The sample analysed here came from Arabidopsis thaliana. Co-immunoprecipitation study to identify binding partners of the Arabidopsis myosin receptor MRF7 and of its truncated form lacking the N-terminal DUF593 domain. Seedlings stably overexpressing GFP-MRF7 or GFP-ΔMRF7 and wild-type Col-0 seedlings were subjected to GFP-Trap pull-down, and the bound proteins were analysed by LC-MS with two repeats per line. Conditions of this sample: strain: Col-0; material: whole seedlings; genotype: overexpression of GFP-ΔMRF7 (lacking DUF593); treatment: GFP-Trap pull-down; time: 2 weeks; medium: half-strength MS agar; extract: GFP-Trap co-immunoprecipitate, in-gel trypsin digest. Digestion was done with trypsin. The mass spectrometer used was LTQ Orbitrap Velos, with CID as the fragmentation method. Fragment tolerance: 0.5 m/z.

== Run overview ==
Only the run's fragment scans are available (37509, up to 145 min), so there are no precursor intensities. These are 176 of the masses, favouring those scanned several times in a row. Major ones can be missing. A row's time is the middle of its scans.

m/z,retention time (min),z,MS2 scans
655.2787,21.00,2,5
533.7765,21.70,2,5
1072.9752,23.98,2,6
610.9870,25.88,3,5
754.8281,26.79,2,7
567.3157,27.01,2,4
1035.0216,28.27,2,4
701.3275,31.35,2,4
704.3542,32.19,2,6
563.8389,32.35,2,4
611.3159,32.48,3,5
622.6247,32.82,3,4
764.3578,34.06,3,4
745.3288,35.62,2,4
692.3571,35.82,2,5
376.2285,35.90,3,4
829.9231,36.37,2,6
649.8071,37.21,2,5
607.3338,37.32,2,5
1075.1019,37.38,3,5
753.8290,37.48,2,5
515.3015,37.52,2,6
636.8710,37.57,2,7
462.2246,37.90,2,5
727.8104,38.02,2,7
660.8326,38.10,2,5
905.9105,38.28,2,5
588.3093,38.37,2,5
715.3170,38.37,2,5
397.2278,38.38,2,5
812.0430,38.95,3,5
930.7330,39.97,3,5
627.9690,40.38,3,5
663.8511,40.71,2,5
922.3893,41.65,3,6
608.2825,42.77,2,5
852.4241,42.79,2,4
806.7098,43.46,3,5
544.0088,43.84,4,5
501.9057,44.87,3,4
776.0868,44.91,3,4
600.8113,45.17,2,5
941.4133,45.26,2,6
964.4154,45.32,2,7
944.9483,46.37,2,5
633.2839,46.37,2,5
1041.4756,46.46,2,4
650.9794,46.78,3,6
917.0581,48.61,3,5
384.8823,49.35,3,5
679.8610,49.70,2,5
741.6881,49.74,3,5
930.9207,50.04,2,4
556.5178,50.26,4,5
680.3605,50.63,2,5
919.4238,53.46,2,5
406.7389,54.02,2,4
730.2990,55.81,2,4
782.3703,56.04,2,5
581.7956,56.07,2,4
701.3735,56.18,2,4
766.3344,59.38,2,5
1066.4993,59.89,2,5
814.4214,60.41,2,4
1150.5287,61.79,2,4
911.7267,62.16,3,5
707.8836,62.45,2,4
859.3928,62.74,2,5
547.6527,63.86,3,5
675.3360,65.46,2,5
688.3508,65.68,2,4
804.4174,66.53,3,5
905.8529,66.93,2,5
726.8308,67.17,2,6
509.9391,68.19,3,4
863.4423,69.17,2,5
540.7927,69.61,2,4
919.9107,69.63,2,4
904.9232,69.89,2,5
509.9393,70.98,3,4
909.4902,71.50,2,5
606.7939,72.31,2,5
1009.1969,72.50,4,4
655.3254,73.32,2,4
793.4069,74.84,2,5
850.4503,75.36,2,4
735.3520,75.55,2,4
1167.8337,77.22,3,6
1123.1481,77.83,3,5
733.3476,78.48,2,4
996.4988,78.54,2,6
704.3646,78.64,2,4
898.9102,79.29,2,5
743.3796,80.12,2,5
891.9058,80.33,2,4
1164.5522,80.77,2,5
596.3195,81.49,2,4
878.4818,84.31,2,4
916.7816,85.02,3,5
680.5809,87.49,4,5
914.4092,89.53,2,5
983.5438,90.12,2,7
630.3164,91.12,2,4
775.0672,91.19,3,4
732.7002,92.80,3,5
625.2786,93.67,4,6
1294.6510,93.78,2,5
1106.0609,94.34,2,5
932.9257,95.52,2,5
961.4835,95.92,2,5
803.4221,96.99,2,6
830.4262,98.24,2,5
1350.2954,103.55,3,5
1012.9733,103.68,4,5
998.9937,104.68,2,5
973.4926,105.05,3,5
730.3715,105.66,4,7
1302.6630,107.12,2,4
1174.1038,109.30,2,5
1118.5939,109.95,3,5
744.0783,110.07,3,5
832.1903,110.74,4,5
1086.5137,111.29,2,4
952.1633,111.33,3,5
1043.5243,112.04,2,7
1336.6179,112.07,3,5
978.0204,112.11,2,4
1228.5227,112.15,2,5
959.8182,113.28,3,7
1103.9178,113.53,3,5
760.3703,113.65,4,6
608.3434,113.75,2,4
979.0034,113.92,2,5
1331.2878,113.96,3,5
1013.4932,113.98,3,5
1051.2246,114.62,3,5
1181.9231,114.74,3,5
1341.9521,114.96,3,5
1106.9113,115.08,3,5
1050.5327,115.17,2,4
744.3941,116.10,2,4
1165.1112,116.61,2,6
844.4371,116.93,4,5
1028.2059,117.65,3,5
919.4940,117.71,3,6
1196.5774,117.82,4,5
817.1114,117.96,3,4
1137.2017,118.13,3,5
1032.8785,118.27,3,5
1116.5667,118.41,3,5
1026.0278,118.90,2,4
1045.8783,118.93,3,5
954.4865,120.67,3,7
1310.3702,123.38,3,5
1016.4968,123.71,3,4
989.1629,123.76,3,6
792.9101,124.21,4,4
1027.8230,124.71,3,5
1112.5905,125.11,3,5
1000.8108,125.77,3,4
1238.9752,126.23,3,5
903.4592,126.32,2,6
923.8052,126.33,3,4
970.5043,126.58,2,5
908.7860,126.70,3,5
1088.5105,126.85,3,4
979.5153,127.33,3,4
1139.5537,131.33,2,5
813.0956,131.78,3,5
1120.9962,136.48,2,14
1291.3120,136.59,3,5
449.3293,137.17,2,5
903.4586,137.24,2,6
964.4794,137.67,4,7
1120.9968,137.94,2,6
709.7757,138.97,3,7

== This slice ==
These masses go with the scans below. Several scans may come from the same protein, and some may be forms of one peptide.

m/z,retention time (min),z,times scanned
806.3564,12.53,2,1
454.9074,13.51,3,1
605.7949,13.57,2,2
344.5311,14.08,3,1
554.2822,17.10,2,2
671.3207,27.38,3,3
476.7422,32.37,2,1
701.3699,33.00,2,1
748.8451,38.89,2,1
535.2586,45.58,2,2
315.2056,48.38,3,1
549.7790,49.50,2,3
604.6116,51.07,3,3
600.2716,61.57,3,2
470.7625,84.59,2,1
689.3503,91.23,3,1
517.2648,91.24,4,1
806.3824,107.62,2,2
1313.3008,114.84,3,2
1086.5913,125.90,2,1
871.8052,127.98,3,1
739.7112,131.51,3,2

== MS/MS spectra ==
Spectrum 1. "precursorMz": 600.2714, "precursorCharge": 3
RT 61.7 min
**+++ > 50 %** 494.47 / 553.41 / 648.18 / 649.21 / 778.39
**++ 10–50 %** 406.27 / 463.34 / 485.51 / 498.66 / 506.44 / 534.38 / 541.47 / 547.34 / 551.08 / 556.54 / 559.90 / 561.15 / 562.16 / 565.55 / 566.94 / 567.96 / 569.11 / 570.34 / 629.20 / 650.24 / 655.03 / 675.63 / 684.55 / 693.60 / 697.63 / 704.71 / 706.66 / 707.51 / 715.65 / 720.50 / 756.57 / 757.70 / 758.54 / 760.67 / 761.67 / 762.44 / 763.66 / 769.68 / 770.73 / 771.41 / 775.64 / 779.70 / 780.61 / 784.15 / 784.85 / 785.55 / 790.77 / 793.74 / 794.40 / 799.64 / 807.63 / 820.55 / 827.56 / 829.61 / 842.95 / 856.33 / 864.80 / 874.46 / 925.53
Fragment matches: {"y3": 406.27, "y4": 534.38, "y5": 649.21, "y6": 778.39, "y7": 925.53, "y7(2+)": 463.34, "y13(2+)": 758.54, "b9": 874.46, "b13(2+)": 697.63}
Proposed peptide: VLAESESSAFEDQC[+71.0371]GR
How sure: 0.75
Other candidates: none in contention
From: Beta carbonic anhydrase 2, chloroplastic (BCA2, P42737), if the peptide is right

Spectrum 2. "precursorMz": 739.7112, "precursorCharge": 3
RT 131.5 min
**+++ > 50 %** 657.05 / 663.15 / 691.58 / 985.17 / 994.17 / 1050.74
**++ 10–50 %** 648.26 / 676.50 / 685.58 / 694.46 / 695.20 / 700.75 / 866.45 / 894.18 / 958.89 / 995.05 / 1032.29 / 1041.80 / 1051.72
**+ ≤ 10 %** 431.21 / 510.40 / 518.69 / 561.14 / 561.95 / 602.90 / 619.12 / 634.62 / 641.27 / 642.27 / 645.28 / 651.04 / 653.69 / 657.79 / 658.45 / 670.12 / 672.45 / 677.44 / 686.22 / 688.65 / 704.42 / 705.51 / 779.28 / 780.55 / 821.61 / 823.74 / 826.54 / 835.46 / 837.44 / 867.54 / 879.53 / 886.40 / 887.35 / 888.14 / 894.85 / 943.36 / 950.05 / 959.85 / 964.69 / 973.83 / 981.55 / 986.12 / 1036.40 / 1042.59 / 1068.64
Fragment matches: {"y7": 866.45, "y8": 981.55, "y9": 1068.64, "y13(2+)": 780.55, "y15(2+)": 894.18, "y16(2+)": 958.89, "y17(2+)": 1032.29, "b4": 431.21, "b6": 658.45, "b9": 1036.40, "b11(2+)": 619.12, "b12(2+)": 676.50, "b15(2+)": 886.40, "b17(2+)": 994.17, "b17(3+)": 663.15, "b18(2+)": 1050.74, "b18(3+)": 700.75, "b17-H2O(2+)": 985.17, "b18-H2O(2+)": 1041.80, "y7 13C": 867.54}
Proposed peptide: GPFENLLQHLSDPWHNTIV
How sure: 0.99
Other candidates: none in contention
From: Chlorophyll a-b binding protein 4, chloroplastic (LHCA4, P27521)

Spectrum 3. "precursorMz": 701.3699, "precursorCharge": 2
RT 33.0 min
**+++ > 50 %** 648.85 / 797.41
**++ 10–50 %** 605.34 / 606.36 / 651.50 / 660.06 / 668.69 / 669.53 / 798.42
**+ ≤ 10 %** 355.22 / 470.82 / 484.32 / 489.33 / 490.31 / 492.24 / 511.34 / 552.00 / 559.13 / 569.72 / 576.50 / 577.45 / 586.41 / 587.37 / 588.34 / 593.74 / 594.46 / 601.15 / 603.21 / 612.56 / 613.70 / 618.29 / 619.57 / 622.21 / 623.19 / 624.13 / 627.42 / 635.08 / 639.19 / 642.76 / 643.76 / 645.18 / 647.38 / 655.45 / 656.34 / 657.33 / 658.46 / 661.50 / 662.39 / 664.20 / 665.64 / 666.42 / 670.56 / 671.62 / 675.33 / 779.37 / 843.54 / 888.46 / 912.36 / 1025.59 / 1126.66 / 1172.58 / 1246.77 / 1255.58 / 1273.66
Fragment matches: {"y5": 603.21, "y7": 797.41, "y8": 912.36, "y9": 1025.59, "y10": 1172.58, "y11": 1273.66, "b5": 605.34, "b10": 1126.66, "y7-H2O": 779.37, "b5-H2O": 587.37, "a5": 577.45, "b5 13C": 606.36, "y7 13C": 798.42}
Proposed peptide: KTFIDPPPTEEK
How sure: 0.99
Other candidates: none in contention
From: Cytochrome b-c1 complex subunit 10, mitochondrial (UCRY, Q94K78)

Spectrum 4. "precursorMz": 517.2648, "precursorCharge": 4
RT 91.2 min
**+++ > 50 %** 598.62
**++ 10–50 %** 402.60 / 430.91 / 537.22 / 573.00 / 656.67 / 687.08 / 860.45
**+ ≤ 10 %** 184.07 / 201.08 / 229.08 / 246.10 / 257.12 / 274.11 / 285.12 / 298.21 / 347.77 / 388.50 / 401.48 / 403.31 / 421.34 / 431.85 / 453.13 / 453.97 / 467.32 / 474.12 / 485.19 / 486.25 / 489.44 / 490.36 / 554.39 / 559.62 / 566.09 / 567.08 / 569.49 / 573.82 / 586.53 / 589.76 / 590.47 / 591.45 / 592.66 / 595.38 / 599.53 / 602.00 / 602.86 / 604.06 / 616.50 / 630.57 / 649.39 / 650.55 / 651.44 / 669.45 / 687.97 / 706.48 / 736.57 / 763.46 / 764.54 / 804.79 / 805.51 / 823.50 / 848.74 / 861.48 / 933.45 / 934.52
Fragment matches: {"y5": 591.45, "y7": 763.46, "y8": 860.45, "y8(2+)": 430.91, "y10(2+)": 573.00, "y11(2+)": 630.57, "y12(2+)": 687.08, "y13(2+)": 736.57, "y14(3+)": 537.22, "y17(3+)": 656.67, "b5(2+)": 298.21, "b6(2+)": 347.77, "b10(2+)": 604.06, "a2": 246.10, "y16(3+) or b16(3+)": 598.62, "y7 13C": 764.54, "y8 13C": 861.48}
Proposed peptide: VC[+71.0371]PSHVLDFHPGDAFVVR
How sure: 0.70
Other candidates: none in contention
From: Beta carbonic anhydrase 2, chloroplastic (BCA2, P42737), if the peptide is right

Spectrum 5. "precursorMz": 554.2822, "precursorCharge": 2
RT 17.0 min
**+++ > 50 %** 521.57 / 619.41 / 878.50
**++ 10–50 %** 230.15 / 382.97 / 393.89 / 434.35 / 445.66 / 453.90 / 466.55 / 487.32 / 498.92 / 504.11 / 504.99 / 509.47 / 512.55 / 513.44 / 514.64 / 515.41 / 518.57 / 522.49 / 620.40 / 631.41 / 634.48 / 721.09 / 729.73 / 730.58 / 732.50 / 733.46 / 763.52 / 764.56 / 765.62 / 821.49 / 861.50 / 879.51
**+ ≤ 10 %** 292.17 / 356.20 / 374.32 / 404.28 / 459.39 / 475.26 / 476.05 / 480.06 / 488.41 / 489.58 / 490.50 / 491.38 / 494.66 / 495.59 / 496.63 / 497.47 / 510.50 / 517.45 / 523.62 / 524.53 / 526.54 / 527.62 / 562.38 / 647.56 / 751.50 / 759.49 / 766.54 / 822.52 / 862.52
Fragment matches: {"y4": 434.35, "y6": 634.48, "y7": 763.52, "y8": 878.50, "y9(2+)": 504.11, "b2": 230.15, "y8-NH3": 861.50, "y8 13C": 879.51}
Proposed peptide: TQDESISTVK
How sure: 0.99
Other candidates: none in contention
From: Probable inactive purple acid phosphatase 2 (PAP2, Q9LMG7)

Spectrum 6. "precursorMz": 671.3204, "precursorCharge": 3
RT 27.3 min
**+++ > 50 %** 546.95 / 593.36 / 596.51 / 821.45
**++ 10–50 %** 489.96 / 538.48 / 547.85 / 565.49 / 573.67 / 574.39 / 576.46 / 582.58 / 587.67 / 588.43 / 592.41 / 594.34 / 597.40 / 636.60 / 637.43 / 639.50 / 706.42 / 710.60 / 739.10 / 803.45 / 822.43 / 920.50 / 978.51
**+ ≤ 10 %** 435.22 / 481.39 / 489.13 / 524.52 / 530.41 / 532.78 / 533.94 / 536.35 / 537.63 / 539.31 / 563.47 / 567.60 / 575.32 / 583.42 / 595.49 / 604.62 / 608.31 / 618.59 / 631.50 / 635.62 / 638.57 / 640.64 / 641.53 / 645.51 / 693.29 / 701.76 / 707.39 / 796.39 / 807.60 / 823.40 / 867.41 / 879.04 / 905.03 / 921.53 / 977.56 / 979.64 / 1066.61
Fragment matches: {"y4": 435.22, "y5": 536.35, "y6": 593.36, "y7": 706.42, "y8": 821.45, "y9": 920.50, "y16(2+)": 879.04, "b5": 530.41, "b6": 693.29, "b9": 978.51, "b9(2+)": 489.96, "b10(2+)": 546.95, "b11(2+)": 596.51, "b13(2+)": 710.60, "b14(2+)": 739.10, "b17(2+)": 905.03, "y8-H2O": 803.45, "y6 13C": 594.34, "y7 13C": 707.39, "y8 13C": 822.43, "y9 13C": 921.53, "b9 13C": 979.64}
Proposed peptide: VGVHHYNGNNVDLGTAC[+57.0215]GK
How sure: 0.99
Other candidates: none in contention
From: Large ribosomal subunit protein eL30y (RPL30B, Q8VZ19)

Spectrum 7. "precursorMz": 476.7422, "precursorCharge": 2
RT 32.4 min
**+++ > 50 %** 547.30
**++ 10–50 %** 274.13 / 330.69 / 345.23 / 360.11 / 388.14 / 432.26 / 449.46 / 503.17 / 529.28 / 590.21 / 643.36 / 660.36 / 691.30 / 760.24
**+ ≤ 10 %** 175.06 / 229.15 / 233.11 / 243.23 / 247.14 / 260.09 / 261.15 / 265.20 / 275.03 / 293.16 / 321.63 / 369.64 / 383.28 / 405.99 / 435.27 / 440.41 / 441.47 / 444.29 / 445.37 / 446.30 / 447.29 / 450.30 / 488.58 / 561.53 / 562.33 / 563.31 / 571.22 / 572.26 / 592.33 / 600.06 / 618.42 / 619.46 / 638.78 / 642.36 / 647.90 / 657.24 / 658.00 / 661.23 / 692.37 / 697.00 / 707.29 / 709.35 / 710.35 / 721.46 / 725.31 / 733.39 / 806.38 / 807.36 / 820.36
Fragment matches: {"y1": 175.06, "y3": 345.23, "y4": 432.26, "y5": 547.30, "y6": 660.36, "y6(2+)": 330.69, "b2": 293.16, "y5-H2O": 529.28, "y6-H2O": 642.36, "y6-NH3": 643.36, "y6-H2O(2+)": 321.63, "y7-NH3": 806.38, "b3-H2O": 388.14, "b4-H2O": 503.17, "b5-H2O": 590.21, "y2 or y5(2+)": 274.13}
Proposed peptide: EYIDSAVR
How sure: 0.95
Other candidates: none in contention
From: Small ribosomal subunit protein uS3y (RPS3B, Q9M339)

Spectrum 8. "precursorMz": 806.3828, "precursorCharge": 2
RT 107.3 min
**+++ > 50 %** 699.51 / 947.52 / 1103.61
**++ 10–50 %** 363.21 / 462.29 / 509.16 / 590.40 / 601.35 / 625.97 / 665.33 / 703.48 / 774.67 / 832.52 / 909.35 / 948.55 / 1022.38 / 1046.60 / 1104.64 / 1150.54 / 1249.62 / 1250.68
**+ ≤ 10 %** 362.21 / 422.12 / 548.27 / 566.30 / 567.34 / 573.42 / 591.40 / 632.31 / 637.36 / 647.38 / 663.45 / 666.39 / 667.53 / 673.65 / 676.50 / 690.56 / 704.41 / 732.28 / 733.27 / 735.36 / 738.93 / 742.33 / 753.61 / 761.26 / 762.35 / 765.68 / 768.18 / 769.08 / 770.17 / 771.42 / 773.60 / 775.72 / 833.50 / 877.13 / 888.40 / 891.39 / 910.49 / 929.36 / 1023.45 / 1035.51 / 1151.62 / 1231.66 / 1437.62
Fragment matches: no assignments
Proposed peptide: none found

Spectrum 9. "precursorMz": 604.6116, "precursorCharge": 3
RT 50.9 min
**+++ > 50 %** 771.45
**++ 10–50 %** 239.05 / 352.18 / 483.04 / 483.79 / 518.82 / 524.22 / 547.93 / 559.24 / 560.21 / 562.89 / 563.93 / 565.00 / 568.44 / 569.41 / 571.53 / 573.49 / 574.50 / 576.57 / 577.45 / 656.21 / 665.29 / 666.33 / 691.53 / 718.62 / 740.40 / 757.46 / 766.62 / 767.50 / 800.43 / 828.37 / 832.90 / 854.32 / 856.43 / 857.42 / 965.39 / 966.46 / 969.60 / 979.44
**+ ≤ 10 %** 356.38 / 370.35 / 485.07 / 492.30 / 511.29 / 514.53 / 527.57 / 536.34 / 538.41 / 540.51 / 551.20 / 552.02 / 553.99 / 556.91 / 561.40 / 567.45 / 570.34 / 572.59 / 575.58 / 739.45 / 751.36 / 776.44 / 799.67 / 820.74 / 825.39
Fragment matches: {"y4": 536.34, "y5": 665.29, "y6": 825.39, "y8(2+)": 492.30, "b6": 656.21, "b7": 757.46, "b8": 828.37, "b14(2+)": 776.44, "b15(2+)": 832.90}
Proposed peptide: GHYLNATAGTC[+57.0215]EEM[+15.9949]IK at M+1
How sure: 0.85
Other candidates: none in contention
From: Ribulose bisphosphate carboxylase large chain (rbcL, O03042) (or a close relative)

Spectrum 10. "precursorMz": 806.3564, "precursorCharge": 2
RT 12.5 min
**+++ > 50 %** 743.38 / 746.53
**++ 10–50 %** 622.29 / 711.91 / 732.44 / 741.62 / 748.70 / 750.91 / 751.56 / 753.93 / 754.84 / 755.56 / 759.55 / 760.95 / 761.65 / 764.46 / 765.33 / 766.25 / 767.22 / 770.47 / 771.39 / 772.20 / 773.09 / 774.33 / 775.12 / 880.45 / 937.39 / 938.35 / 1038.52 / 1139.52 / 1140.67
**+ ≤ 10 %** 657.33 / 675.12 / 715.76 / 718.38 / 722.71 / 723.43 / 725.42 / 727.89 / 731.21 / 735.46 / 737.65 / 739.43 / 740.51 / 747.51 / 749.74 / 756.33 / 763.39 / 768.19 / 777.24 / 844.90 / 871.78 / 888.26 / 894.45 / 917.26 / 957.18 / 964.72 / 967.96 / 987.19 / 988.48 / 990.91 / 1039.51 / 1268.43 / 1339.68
Fragment matches: {"y6": 622.29, "y7": 751.56, "y8": 880.45, "y9": 937.39, "y10": 1038.52, "y11": 1139.52, "y12": 1268.43, "y13": 1339.68, "b7": 675.12, "b8": 732.44, "b7-H2O": 657.33, "y9 13C": 938.35, "y10 13C": 1039.51, "y11 13C": 1140.67}
Proposed peptide: GSQAETTGEEDTSATK
How sure: 0.99
Other candidates: none in contention
From: F20D22.10 protein (F20D22.10, O64494)

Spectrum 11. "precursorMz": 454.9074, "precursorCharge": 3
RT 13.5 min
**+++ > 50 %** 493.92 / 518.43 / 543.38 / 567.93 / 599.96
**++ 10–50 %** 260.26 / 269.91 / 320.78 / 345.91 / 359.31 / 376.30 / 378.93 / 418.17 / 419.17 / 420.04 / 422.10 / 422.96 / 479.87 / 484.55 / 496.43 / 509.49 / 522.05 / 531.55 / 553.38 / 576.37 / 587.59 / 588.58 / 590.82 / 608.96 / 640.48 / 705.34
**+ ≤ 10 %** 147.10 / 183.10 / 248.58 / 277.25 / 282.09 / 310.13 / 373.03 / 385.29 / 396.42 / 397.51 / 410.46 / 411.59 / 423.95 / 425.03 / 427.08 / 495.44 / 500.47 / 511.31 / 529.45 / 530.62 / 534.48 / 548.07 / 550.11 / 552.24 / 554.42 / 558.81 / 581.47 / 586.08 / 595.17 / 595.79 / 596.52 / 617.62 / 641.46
Fragment matches: {"y1": 147.10, "y2": 260.26, "y3": 359.31, "y4": 496.43, "y5": 553.38, "y5(2+)": 277.25, "y6": 640.48, "y6(2+)": 320.78, "y7(2+)": 385.29, "y9(2+)": 518.43, "y10(2+)": 567.93, "y10(3+)": 378.93, "y11(2+)": 617.62, "b10(2+)": 552.24, "b11(2+)": 608.96, "b5-H2O": 576.37, "b9-H2O(2+)": 493.92, "b10-H2O(2+)": 543.38, "b11-H2O(2+)": 599.96, "y5 13C": 554.42, "y6 13C": 641.46}
Proposed peptide: EVVHEESGHVLK
How sure: 0.99
Other candidates: none in contention
From: Phosphomethylpyrimidine synthase, chloroplastic (THIC, O82392)

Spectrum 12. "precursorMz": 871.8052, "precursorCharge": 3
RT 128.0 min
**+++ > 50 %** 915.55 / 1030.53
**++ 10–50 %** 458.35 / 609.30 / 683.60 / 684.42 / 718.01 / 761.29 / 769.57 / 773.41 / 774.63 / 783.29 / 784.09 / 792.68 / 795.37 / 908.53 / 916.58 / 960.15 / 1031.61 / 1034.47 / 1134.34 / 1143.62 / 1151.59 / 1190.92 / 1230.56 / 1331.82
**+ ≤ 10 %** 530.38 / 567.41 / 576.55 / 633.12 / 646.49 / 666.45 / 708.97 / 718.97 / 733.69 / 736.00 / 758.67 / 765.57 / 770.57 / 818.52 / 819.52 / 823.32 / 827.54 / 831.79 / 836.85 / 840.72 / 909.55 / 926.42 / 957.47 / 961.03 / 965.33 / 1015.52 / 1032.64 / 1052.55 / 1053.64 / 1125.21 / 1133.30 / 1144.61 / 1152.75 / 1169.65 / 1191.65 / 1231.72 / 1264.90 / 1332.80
Fragment matches: {"y6": 646.49, "y7": 761.29, "y8": 818.52, "y9": 915.55, "y9(2+)": 458.35, "y10": 1030.53, "y11": 1143.62, "y12": 1230.56, "y13": 1331.82, "b8": 926.42, "b11": 1169.65, "b14(2+)": 736.00, "b15(2+)": 792.68, "b22(2+)": 1134.34, "b23(2+)": 1190.92, "b7-H2O": 795.37, "b8-H2O": 908.53, "b10-H2O": 1052.55, "b11-H2O": 1151.59, "b13-H2O(2+)": 683.60, "b22-H2O(2+)": 1125.21, "y13(2+) or b6-H2O": 666.45, "y9 13C": 916.58, "y10 13C": 1031.61, "b10-H2O 13C": 1053.64, "y11 13C": 1144.61, "b11-H2O 13C": 1152.75, "y12 13C": 1231.72, "y13 13C": 1332.80}
Proposed peptide: EPSKLEELGSVLTSLDPGDSIVISK
How sure: 0.99
Other candidates: none in contention
From: Phosphoenolpyruvate carboxylase 3 (PPC3, Q84VW9)

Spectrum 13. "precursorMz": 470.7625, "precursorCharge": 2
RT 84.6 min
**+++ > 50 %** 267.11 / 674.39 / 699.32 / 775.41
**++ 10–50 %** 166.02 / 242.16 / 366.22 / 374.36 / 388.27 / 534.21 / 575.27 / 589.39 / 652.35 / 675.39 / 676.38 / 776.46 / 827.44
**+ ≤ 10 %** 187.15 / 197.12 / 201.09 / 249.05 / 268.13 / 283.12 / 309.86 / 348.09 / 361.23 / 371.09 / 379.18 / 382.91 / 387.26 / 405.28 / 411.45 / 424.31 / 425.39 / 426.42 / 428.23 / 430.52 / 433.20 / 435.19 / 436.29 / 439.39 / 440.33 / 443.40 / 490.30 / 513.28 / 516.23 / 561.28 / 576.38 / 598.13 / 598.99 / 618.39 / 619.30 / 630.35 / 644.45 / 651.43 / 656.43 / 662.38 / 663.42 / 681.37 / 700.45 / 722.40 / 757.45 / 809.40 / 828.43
Fragment matches: {"y1": 166.02, "y2": 267.11, "y3": 366.22, "y4": 513.28, "y6": 699.32, "y7": 827.44, "b2": 242.16, "b3": 371.09, "b4": 428.23, "b5": 575.27, "b6": 674.39, "b7": 775.41, "b7(2+)": 388.27, "y6-H2O": 681.37, "y7-H2O": 809.40, "b6-H2O": 656.43, "b7-H2O": 757.45, "b5 13C": 576.38, "b6 13C": 675.39, "y6 13C": 700.45, "b7 13C": 776.46, "y7 13C": 828.43}
Proposed peptide: IKEGFVTF
How sure: 0.99
Other candidates: none in contention
From: Beta carbonic anhydrase 2, chloroplastic (BCA2, P42737)

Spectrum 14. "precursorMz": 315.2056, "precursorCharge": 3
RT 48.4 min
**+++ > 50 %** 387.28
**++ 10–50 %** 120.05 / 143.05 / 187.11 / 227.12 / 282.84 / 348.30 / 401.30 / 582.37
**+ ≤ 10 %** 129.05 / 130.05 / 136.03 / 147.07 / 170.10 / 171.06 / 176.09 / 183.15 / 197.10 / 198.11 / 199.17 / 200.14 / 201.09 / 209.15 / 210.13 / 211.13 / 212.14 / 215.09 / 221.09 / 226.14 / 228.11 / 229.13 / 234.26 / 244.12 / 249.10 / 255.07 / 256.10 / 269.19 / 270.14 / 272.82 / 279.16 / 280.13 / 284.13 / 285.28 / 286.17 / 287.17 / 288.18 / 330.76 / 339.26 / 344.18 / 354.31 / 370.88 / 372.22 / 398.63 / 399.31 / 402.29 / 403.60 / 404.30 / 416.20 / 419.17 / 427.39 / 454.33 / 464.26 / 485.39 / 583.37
Fragment matches: {"y1": 147.07, "y2": 244.12, "y3": 372.22, "y3(2+)": 187.11, "y4": 485.39, "y5": 582.37, "y6(2+)": 348.30, "b2": 249.10, "y2-NH3": 227.12, "imm. F": 120.05, "y5 13C": 583.37}
Proposed peptide: FTIPIKPK
How sure: 0.99
Other candidates: none in contention
From: At2g25510/F13B15.17 (Q9SKJ8)

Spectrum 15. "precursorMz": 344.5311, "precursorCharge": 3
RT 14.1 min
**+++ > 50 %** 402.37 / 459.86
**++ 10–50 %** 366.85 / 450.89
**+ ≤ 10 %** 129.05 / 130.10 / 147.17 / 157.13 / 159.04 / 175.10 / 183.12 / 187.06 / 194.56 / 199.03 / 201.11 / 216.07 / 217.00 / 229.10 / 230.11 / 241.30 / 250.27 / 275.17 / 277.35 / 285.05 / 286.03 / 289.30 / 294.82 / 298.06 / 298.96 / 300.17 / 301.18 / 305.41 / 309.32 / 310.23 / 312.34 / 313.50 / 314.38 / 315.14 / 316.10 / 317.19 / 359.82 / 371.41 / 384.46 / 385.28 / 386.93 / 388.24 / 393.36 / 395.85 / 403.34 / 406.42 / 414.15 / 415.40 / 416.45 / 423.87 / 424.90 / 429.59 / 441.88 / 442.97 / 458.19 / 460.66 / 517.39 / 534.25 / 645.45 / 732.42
Fragment matches: {"y3": 388.24, "y6": 645.45, "y7(2+)": 366.85, "y8(2+)": 402.37, "y9(2+)": 459.86, "b2": 229.10, "y8-H2O(2+)": 393.36, "y9-H2O(2+)": 450.89, "a2": 201.11}
Proposed peptide: IDASGAEIKK
How sure: 0.99
Other candidates: none in contention
From: hypothetical protein (At4g39150, A0A384LIF6)

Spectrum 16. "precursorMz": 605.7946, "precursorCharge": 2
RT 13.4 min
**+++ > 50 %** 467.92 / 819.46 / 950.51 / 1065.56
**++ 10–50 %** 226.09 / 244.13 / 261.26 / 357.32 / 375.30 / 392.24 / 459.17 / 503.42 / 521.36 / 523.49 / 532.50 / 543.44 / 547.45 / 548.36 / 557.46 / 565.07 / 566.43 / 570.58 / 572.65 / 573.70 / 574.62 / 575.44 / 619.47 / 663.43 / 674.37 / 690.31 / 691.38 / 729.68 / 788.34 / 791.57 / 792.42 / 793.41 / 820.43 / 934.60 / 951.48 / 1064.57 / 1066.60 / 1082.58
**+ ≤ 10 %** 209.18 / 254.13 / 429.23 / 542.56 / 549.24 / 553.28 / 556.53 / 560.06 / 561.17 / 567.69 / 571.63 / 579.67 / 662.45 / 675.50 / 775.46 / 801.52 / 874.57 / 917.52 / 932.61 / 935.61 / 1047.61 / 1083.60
Fragment matches: {"y4": 521.36, "y8": 950.51, "y9(2+)": 532.50, "b2": 261.26, "b5": 619.47, "b6": 690.31, "b9": 1064.57, "y4-H2O": 503.42, "b9-NH3": 1047.61, "a6": 662.45, "b6 13C": 691.38}
Proposed peptide: FLDNEANM[+15.9949]IK
How sure: 0.90
Other candidates: none in contention
From: AAA+ ATPase domain-containing protein (AXX17_At1g57190, A0A178W0M4)

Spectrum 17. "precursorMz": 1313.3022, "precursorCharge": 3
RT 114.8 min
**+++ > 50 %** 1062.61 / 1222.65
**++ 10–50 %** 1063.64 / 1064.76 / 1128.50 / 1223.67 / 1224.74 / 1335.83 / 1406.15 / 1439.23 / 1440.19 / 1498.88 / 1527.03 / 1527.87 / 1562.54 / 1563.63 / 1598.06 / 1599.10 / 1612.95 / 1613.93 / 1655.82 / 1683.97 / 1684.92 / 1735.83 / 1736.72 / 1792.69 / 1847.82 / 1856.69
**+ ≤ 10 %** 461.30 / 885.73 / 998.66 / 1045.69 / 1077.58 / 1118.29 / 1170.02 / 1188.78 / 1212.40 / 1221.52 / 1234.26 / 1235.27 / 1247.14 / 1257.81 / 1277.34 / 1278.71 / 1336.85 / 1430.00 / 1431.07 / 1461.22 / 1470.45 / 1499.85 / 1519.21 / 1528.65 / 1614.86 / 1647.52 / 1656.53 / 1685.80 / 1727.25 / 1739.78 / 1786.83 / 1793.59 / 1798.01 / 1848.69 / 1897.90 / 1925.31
Fragment matches: {"y5": 461.30, "y11": 1062.61, "y12": 1222.65, "y13": 1335.83, "y14": 1498.88, "y15": 1612.95, "y16": 1683.97, "y22(2+)": 1170.02, "y23(2+)": 1234.26, "y26(2+)": 1406.15, "y28(2+)": 1527.03, "y29(2+)": 1562.54, "y30(2+)": 1598.06, "b11": 1257.81, "b16": 1786.83, "b31(2+)": 1739.78, "y11-NH3": 1045.69, "b17-NH3": 1897.90, "b18-H2O(2+)": 998.66, "b25-H2O(2+)": 1430.00, "b20(2+) or b10": 1128.50, "y11 13C": 1063.64, "y12 13C": 1223.67, "y13 13C": 1336.85, "y14 13C": 1499.85, "y15 13C": 1613.93, "y16 13C": 1684.92}
Proposed peptide: VQQLC[+57.0215]DAANQEVDEADKVQIANYLC[+57.0215]PGNYAVSGGLK
How sure: 0.90
Other candidates: none in contention
From: EMBRYO DEFECTIVE 3147 (EMB3147, Q8RU07)

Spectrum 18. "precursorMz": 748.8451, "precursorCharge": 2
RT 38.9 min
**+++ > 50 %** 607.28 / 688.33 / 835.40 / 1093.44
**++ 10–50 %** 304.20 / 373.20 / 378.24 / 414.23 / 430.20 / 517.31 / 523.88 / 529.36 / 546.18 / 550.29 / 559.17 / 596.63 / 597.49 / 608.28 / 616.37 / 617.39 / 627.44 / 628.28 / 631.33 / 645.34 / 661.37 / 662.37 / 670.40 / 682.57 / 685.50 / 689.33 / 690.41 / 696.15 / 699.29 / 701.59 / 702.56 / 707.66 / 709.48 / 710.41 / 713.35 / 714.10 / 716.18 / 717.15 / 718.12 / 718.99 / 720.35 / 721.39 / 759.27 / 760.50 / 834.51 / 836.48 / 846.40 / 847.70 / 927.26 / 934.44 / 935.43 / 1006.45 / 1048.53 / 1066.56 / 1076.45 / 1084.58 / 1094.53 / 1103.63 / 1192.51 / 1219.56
Fragment matches: {"y3": 378.24, "y5": 550.29, "y6": 607.28, "y7": 720.35, "y8": 835.40, "y9": 934.44, "y10": 1048.53, "y12": 1219.56, "b5-NH3": 546.18, "b6-NH3": 645.34, "b7-H2O": 759.27, "y6 13C": 608.28, "y7 13C": 721.39, "y8 13C": 836.48, "y9 13C": 935.43}
Proposed peptide: YNGNNVDLGTAC[+71.0371]GK
How sure: 0.70
Other candidates: none in contention
From: Large ribosomal subunit protein eL30y (RPL30B, Q8VZ19) (or a close relative), if the peptide is right

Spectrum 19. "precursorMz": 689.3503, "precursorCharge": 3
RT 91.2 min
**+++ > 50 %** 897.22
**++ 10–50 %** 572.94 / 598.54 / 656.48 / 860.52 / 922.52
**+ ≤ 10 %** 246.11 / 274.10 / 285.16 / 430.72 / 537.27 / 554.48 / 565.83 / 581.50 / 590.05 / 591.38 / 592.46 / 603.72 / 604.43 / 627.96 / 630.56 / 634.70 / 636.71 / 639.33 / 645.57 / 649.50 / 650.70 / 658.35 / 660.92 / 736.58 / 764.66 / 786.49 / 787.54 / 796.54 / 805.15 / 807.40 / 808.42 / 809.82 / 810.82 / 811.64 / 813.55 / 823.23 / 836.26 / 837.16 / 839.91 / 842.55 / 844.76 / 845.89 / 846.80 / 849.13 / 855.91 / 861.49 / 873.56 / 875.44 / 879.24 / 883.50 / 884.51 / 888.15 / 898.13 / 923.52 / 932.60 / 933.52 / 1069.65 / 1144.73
Fragment matches: no assignments
Proposed peptide: unassigned

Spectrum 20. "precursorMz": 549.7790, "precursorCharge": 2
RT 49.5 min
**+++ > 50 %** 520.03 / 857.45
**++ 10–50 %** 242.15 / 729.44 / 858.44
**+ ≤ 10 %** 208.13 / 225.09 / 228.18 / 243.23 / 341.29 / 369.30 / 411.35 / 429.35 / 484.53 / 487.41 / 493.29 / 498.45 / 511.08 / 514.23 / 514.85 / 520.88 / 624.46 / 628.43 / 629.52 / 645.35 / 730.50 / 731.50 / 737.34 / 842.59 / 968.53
Fragment matches: {"y5": 645.35, "y7": 857.45, "y7(2+)": 429.35, "b2": 242.15, "y5-NH3": 628.43, "y8-H2O(2+)": 484.53, "b2-NH3": 225.09, "y5-NH3 13C": 629.52, "y7 13C": 858.44}
Proposed peptide: IQPDFYTSK
How sure: 0.80
Other candidates: none in contention
From: Phosphoglycolate phosphatase 1B, chloroplastic (PGLP1B, P0DKC4), if the peptide is right

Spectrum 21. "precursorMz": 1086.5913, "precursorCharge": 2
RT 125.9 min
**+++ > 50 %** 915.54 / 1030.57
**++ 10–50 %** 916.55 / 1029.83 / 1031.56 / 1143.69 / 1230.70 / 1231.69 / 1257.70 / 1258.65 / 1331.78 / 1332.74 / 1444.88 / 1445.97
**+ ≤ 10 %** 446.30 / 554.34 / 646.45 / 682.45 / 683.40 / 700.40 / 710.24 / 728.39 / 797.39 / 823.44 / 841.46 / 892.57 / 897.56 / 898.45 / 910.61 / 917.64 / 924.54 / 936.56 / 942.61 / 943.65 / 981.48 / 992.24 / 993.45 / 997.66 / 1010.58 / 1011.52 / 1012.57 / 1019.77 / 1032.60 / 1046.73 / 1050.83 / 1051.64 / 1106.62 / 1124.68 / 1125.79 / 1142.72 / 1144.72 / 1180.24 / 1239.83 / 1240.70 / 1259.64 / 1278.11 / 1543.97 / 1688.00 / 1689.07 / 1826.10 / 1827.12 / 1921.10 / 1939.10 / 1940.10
Relative to scan 12, this peptide measures about 441.23 Da lighter. Shared peaks include scan 12's y6, y9, y10, y11, y12 and y13. Moved by the same mass: scan 12's b11 to 728.39 (b7 here).
Fragment matches: {"y4": 446.30, "y6": 646.45, "y9": 915.54, "y10": 1030.57, "y11": 1143.69, "y12": 1230.70, "y13": 1331.78, "y14": 1444.88, "y15": 1543.97, "y17": 1688.00, "b7": 728.39, "b8": 841.46, "b9": 942.61, "b11": 1142.72, "b12": 1257.70, "b18": 1826.10, "b19": 1939.10, "y9-H2O": 897.56, "b8-H2O": 823.44, "b9-H2O": 924.54, "b10-H2O": 1011.52, "b11-H2O": 1124.68, "b12-H2O": 1239.83, "b12-NH3": 1240.70, "b19-H2O": 1921.10, "a7": 700.40, "y9 13C": 916.55, "y10 13C": 1031.56, "b11-H2O 13C": 1125.79, "y11 13C": 1144.72, "y12 13C": 1231.69, "b12 13C": 1258.65, "y13 13C": 1332.74, "y14 13C": 1445.97, "y17 13C": 1689.07, "b18 13C": 1827.12, "b19 13C": 1940.10}
Proposed peptide: LEELGSVLTSLDPGDSIVISK
How sure: 0.99
Other candidates: none in contention
From: Phosphoenolpyruvate carboxylase 3 (PPC3, Q84VW9)

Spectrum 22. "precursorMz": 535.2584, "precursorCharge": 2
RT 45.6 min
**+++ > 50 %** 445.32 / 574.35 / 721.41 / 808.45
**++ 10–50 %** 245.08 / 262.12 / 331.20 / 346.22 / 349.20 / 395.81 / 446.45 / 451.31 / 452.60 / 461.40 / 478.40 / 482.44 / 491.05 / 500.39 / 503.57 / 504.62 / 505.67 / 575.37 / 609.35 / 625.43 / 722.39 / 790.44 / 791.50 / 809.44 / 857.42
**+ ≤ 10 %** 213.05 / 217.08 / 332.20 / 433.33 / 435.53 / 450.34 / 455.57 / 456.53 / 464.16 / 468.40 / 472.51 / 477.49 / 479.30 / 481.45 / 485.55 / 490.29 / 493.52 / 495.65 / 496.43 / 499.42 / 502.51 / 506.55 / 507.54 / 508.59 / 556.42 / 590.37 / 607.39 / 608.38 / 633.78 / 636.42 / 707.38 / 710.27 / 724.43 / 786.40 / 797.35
Fragment matches: {"y3": 346.22, "y4": 445.32, "y5": 574.35, "y6": 721.41, "y7": 808.45, "b2": 262.12, "b3": 349.20, "b5": 625.43, "b6": 724.43, "y5-H2O": 556.42, "b2-NH3": 245.08, "b3-H2O": 331.20, "b5-H2O": 607.39, "b6-NH3": 707.38, "y4 13C": 446.45, "y5 13C": 575.37, "y6 13C": 722.39, "y7 13C": 809.44}
Proposed peptide: FNSFEVNGR
How sure: 0.99
Other candidates: none in contention
From: RNA-binding protein CP31B, chloroplastic (CP31B, Q9FGS0)

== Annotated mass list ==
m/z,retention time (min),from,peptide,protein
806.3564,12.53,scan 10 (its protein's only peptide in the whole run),GSQAETTGEEDTSATK,F20D22.10 (rests on one peptide)
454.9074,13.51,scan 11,EVVHEESGHVLK,THIC
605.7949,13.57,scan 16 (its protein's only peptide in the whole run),FLDNEANM[+15.9949]IK,AAA+ ATPase domain-containing protein (A0A178W0M4) (rests on one peptide)
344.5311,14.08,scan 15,IDASGAEIKK,hypothetical protein (A0A384LIF6)
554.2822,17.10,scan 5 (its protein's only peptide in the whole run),TQDESISTVK,PAP2 (rests on one peptide)
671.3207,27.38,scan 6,VGVHHYNGNNVDLGTAC[+57.0215]GK,RPL30B
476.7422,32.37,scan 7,EYIDSAVR,RPS3B
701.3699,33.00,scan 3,KTFIDPPPTEEK,UCRY
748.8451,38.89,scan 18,YNGNNVDLGTAC[+71.0371]GK (uncertain),"RPL30B (or a close relative), if the peptide is right"
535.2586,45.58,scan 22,FNSFEVNGR,CP31B
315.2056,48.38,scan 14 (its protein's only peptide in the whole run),FTIPIKPK,At2g25510/F13B15.17 (Q9SKJ8) (rests on one peptide)
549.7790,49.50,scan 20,IQPDFYTSK (uncertain),"PGLP1B, if the peptide is right"
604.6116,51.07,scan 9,GHYLNATAGTC[+57.0215]EEM[+15.9949]IK at M+1,rbcL (or a close relative)
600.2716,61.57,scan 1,VLAESESSAFEDQC[+71.0371]GR (uncertain),"BCA2, if the peptide is right"
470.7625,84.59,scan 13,IKEGFVTF,BCA2
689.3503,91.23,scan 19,unlabelled,-
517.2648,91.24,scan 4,VC[+71.0371]PSHVLDFHPGDAFVVR (uncertain),"BCA2, if the peptide is right"
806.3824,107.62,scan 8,unlabelled,-
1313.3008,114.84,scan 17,VQQLC[+57.0215]DAANQEVDEADKVQIANYLC[+57.0215]PGNYAVSGGLK,EMBRYO DEFECTIVE 3147 (Q8RU07)
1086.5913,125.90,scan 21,LEELGSVLTSLDPGDSIVISK,PPC3
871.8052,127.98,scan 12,EPSKLEELGSVLTSLDPGDSIVISK,PPC3
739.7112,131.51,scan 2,GPFENLLQHLSDPWHNTIV,LHCA4

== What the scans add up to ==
- Scans 12 and 21: 2 peptides of Phosphoenolpyruvate carboxylase 3 (PPC3, Q84VW9). These scans cover residues 72-96 of its 968 residues.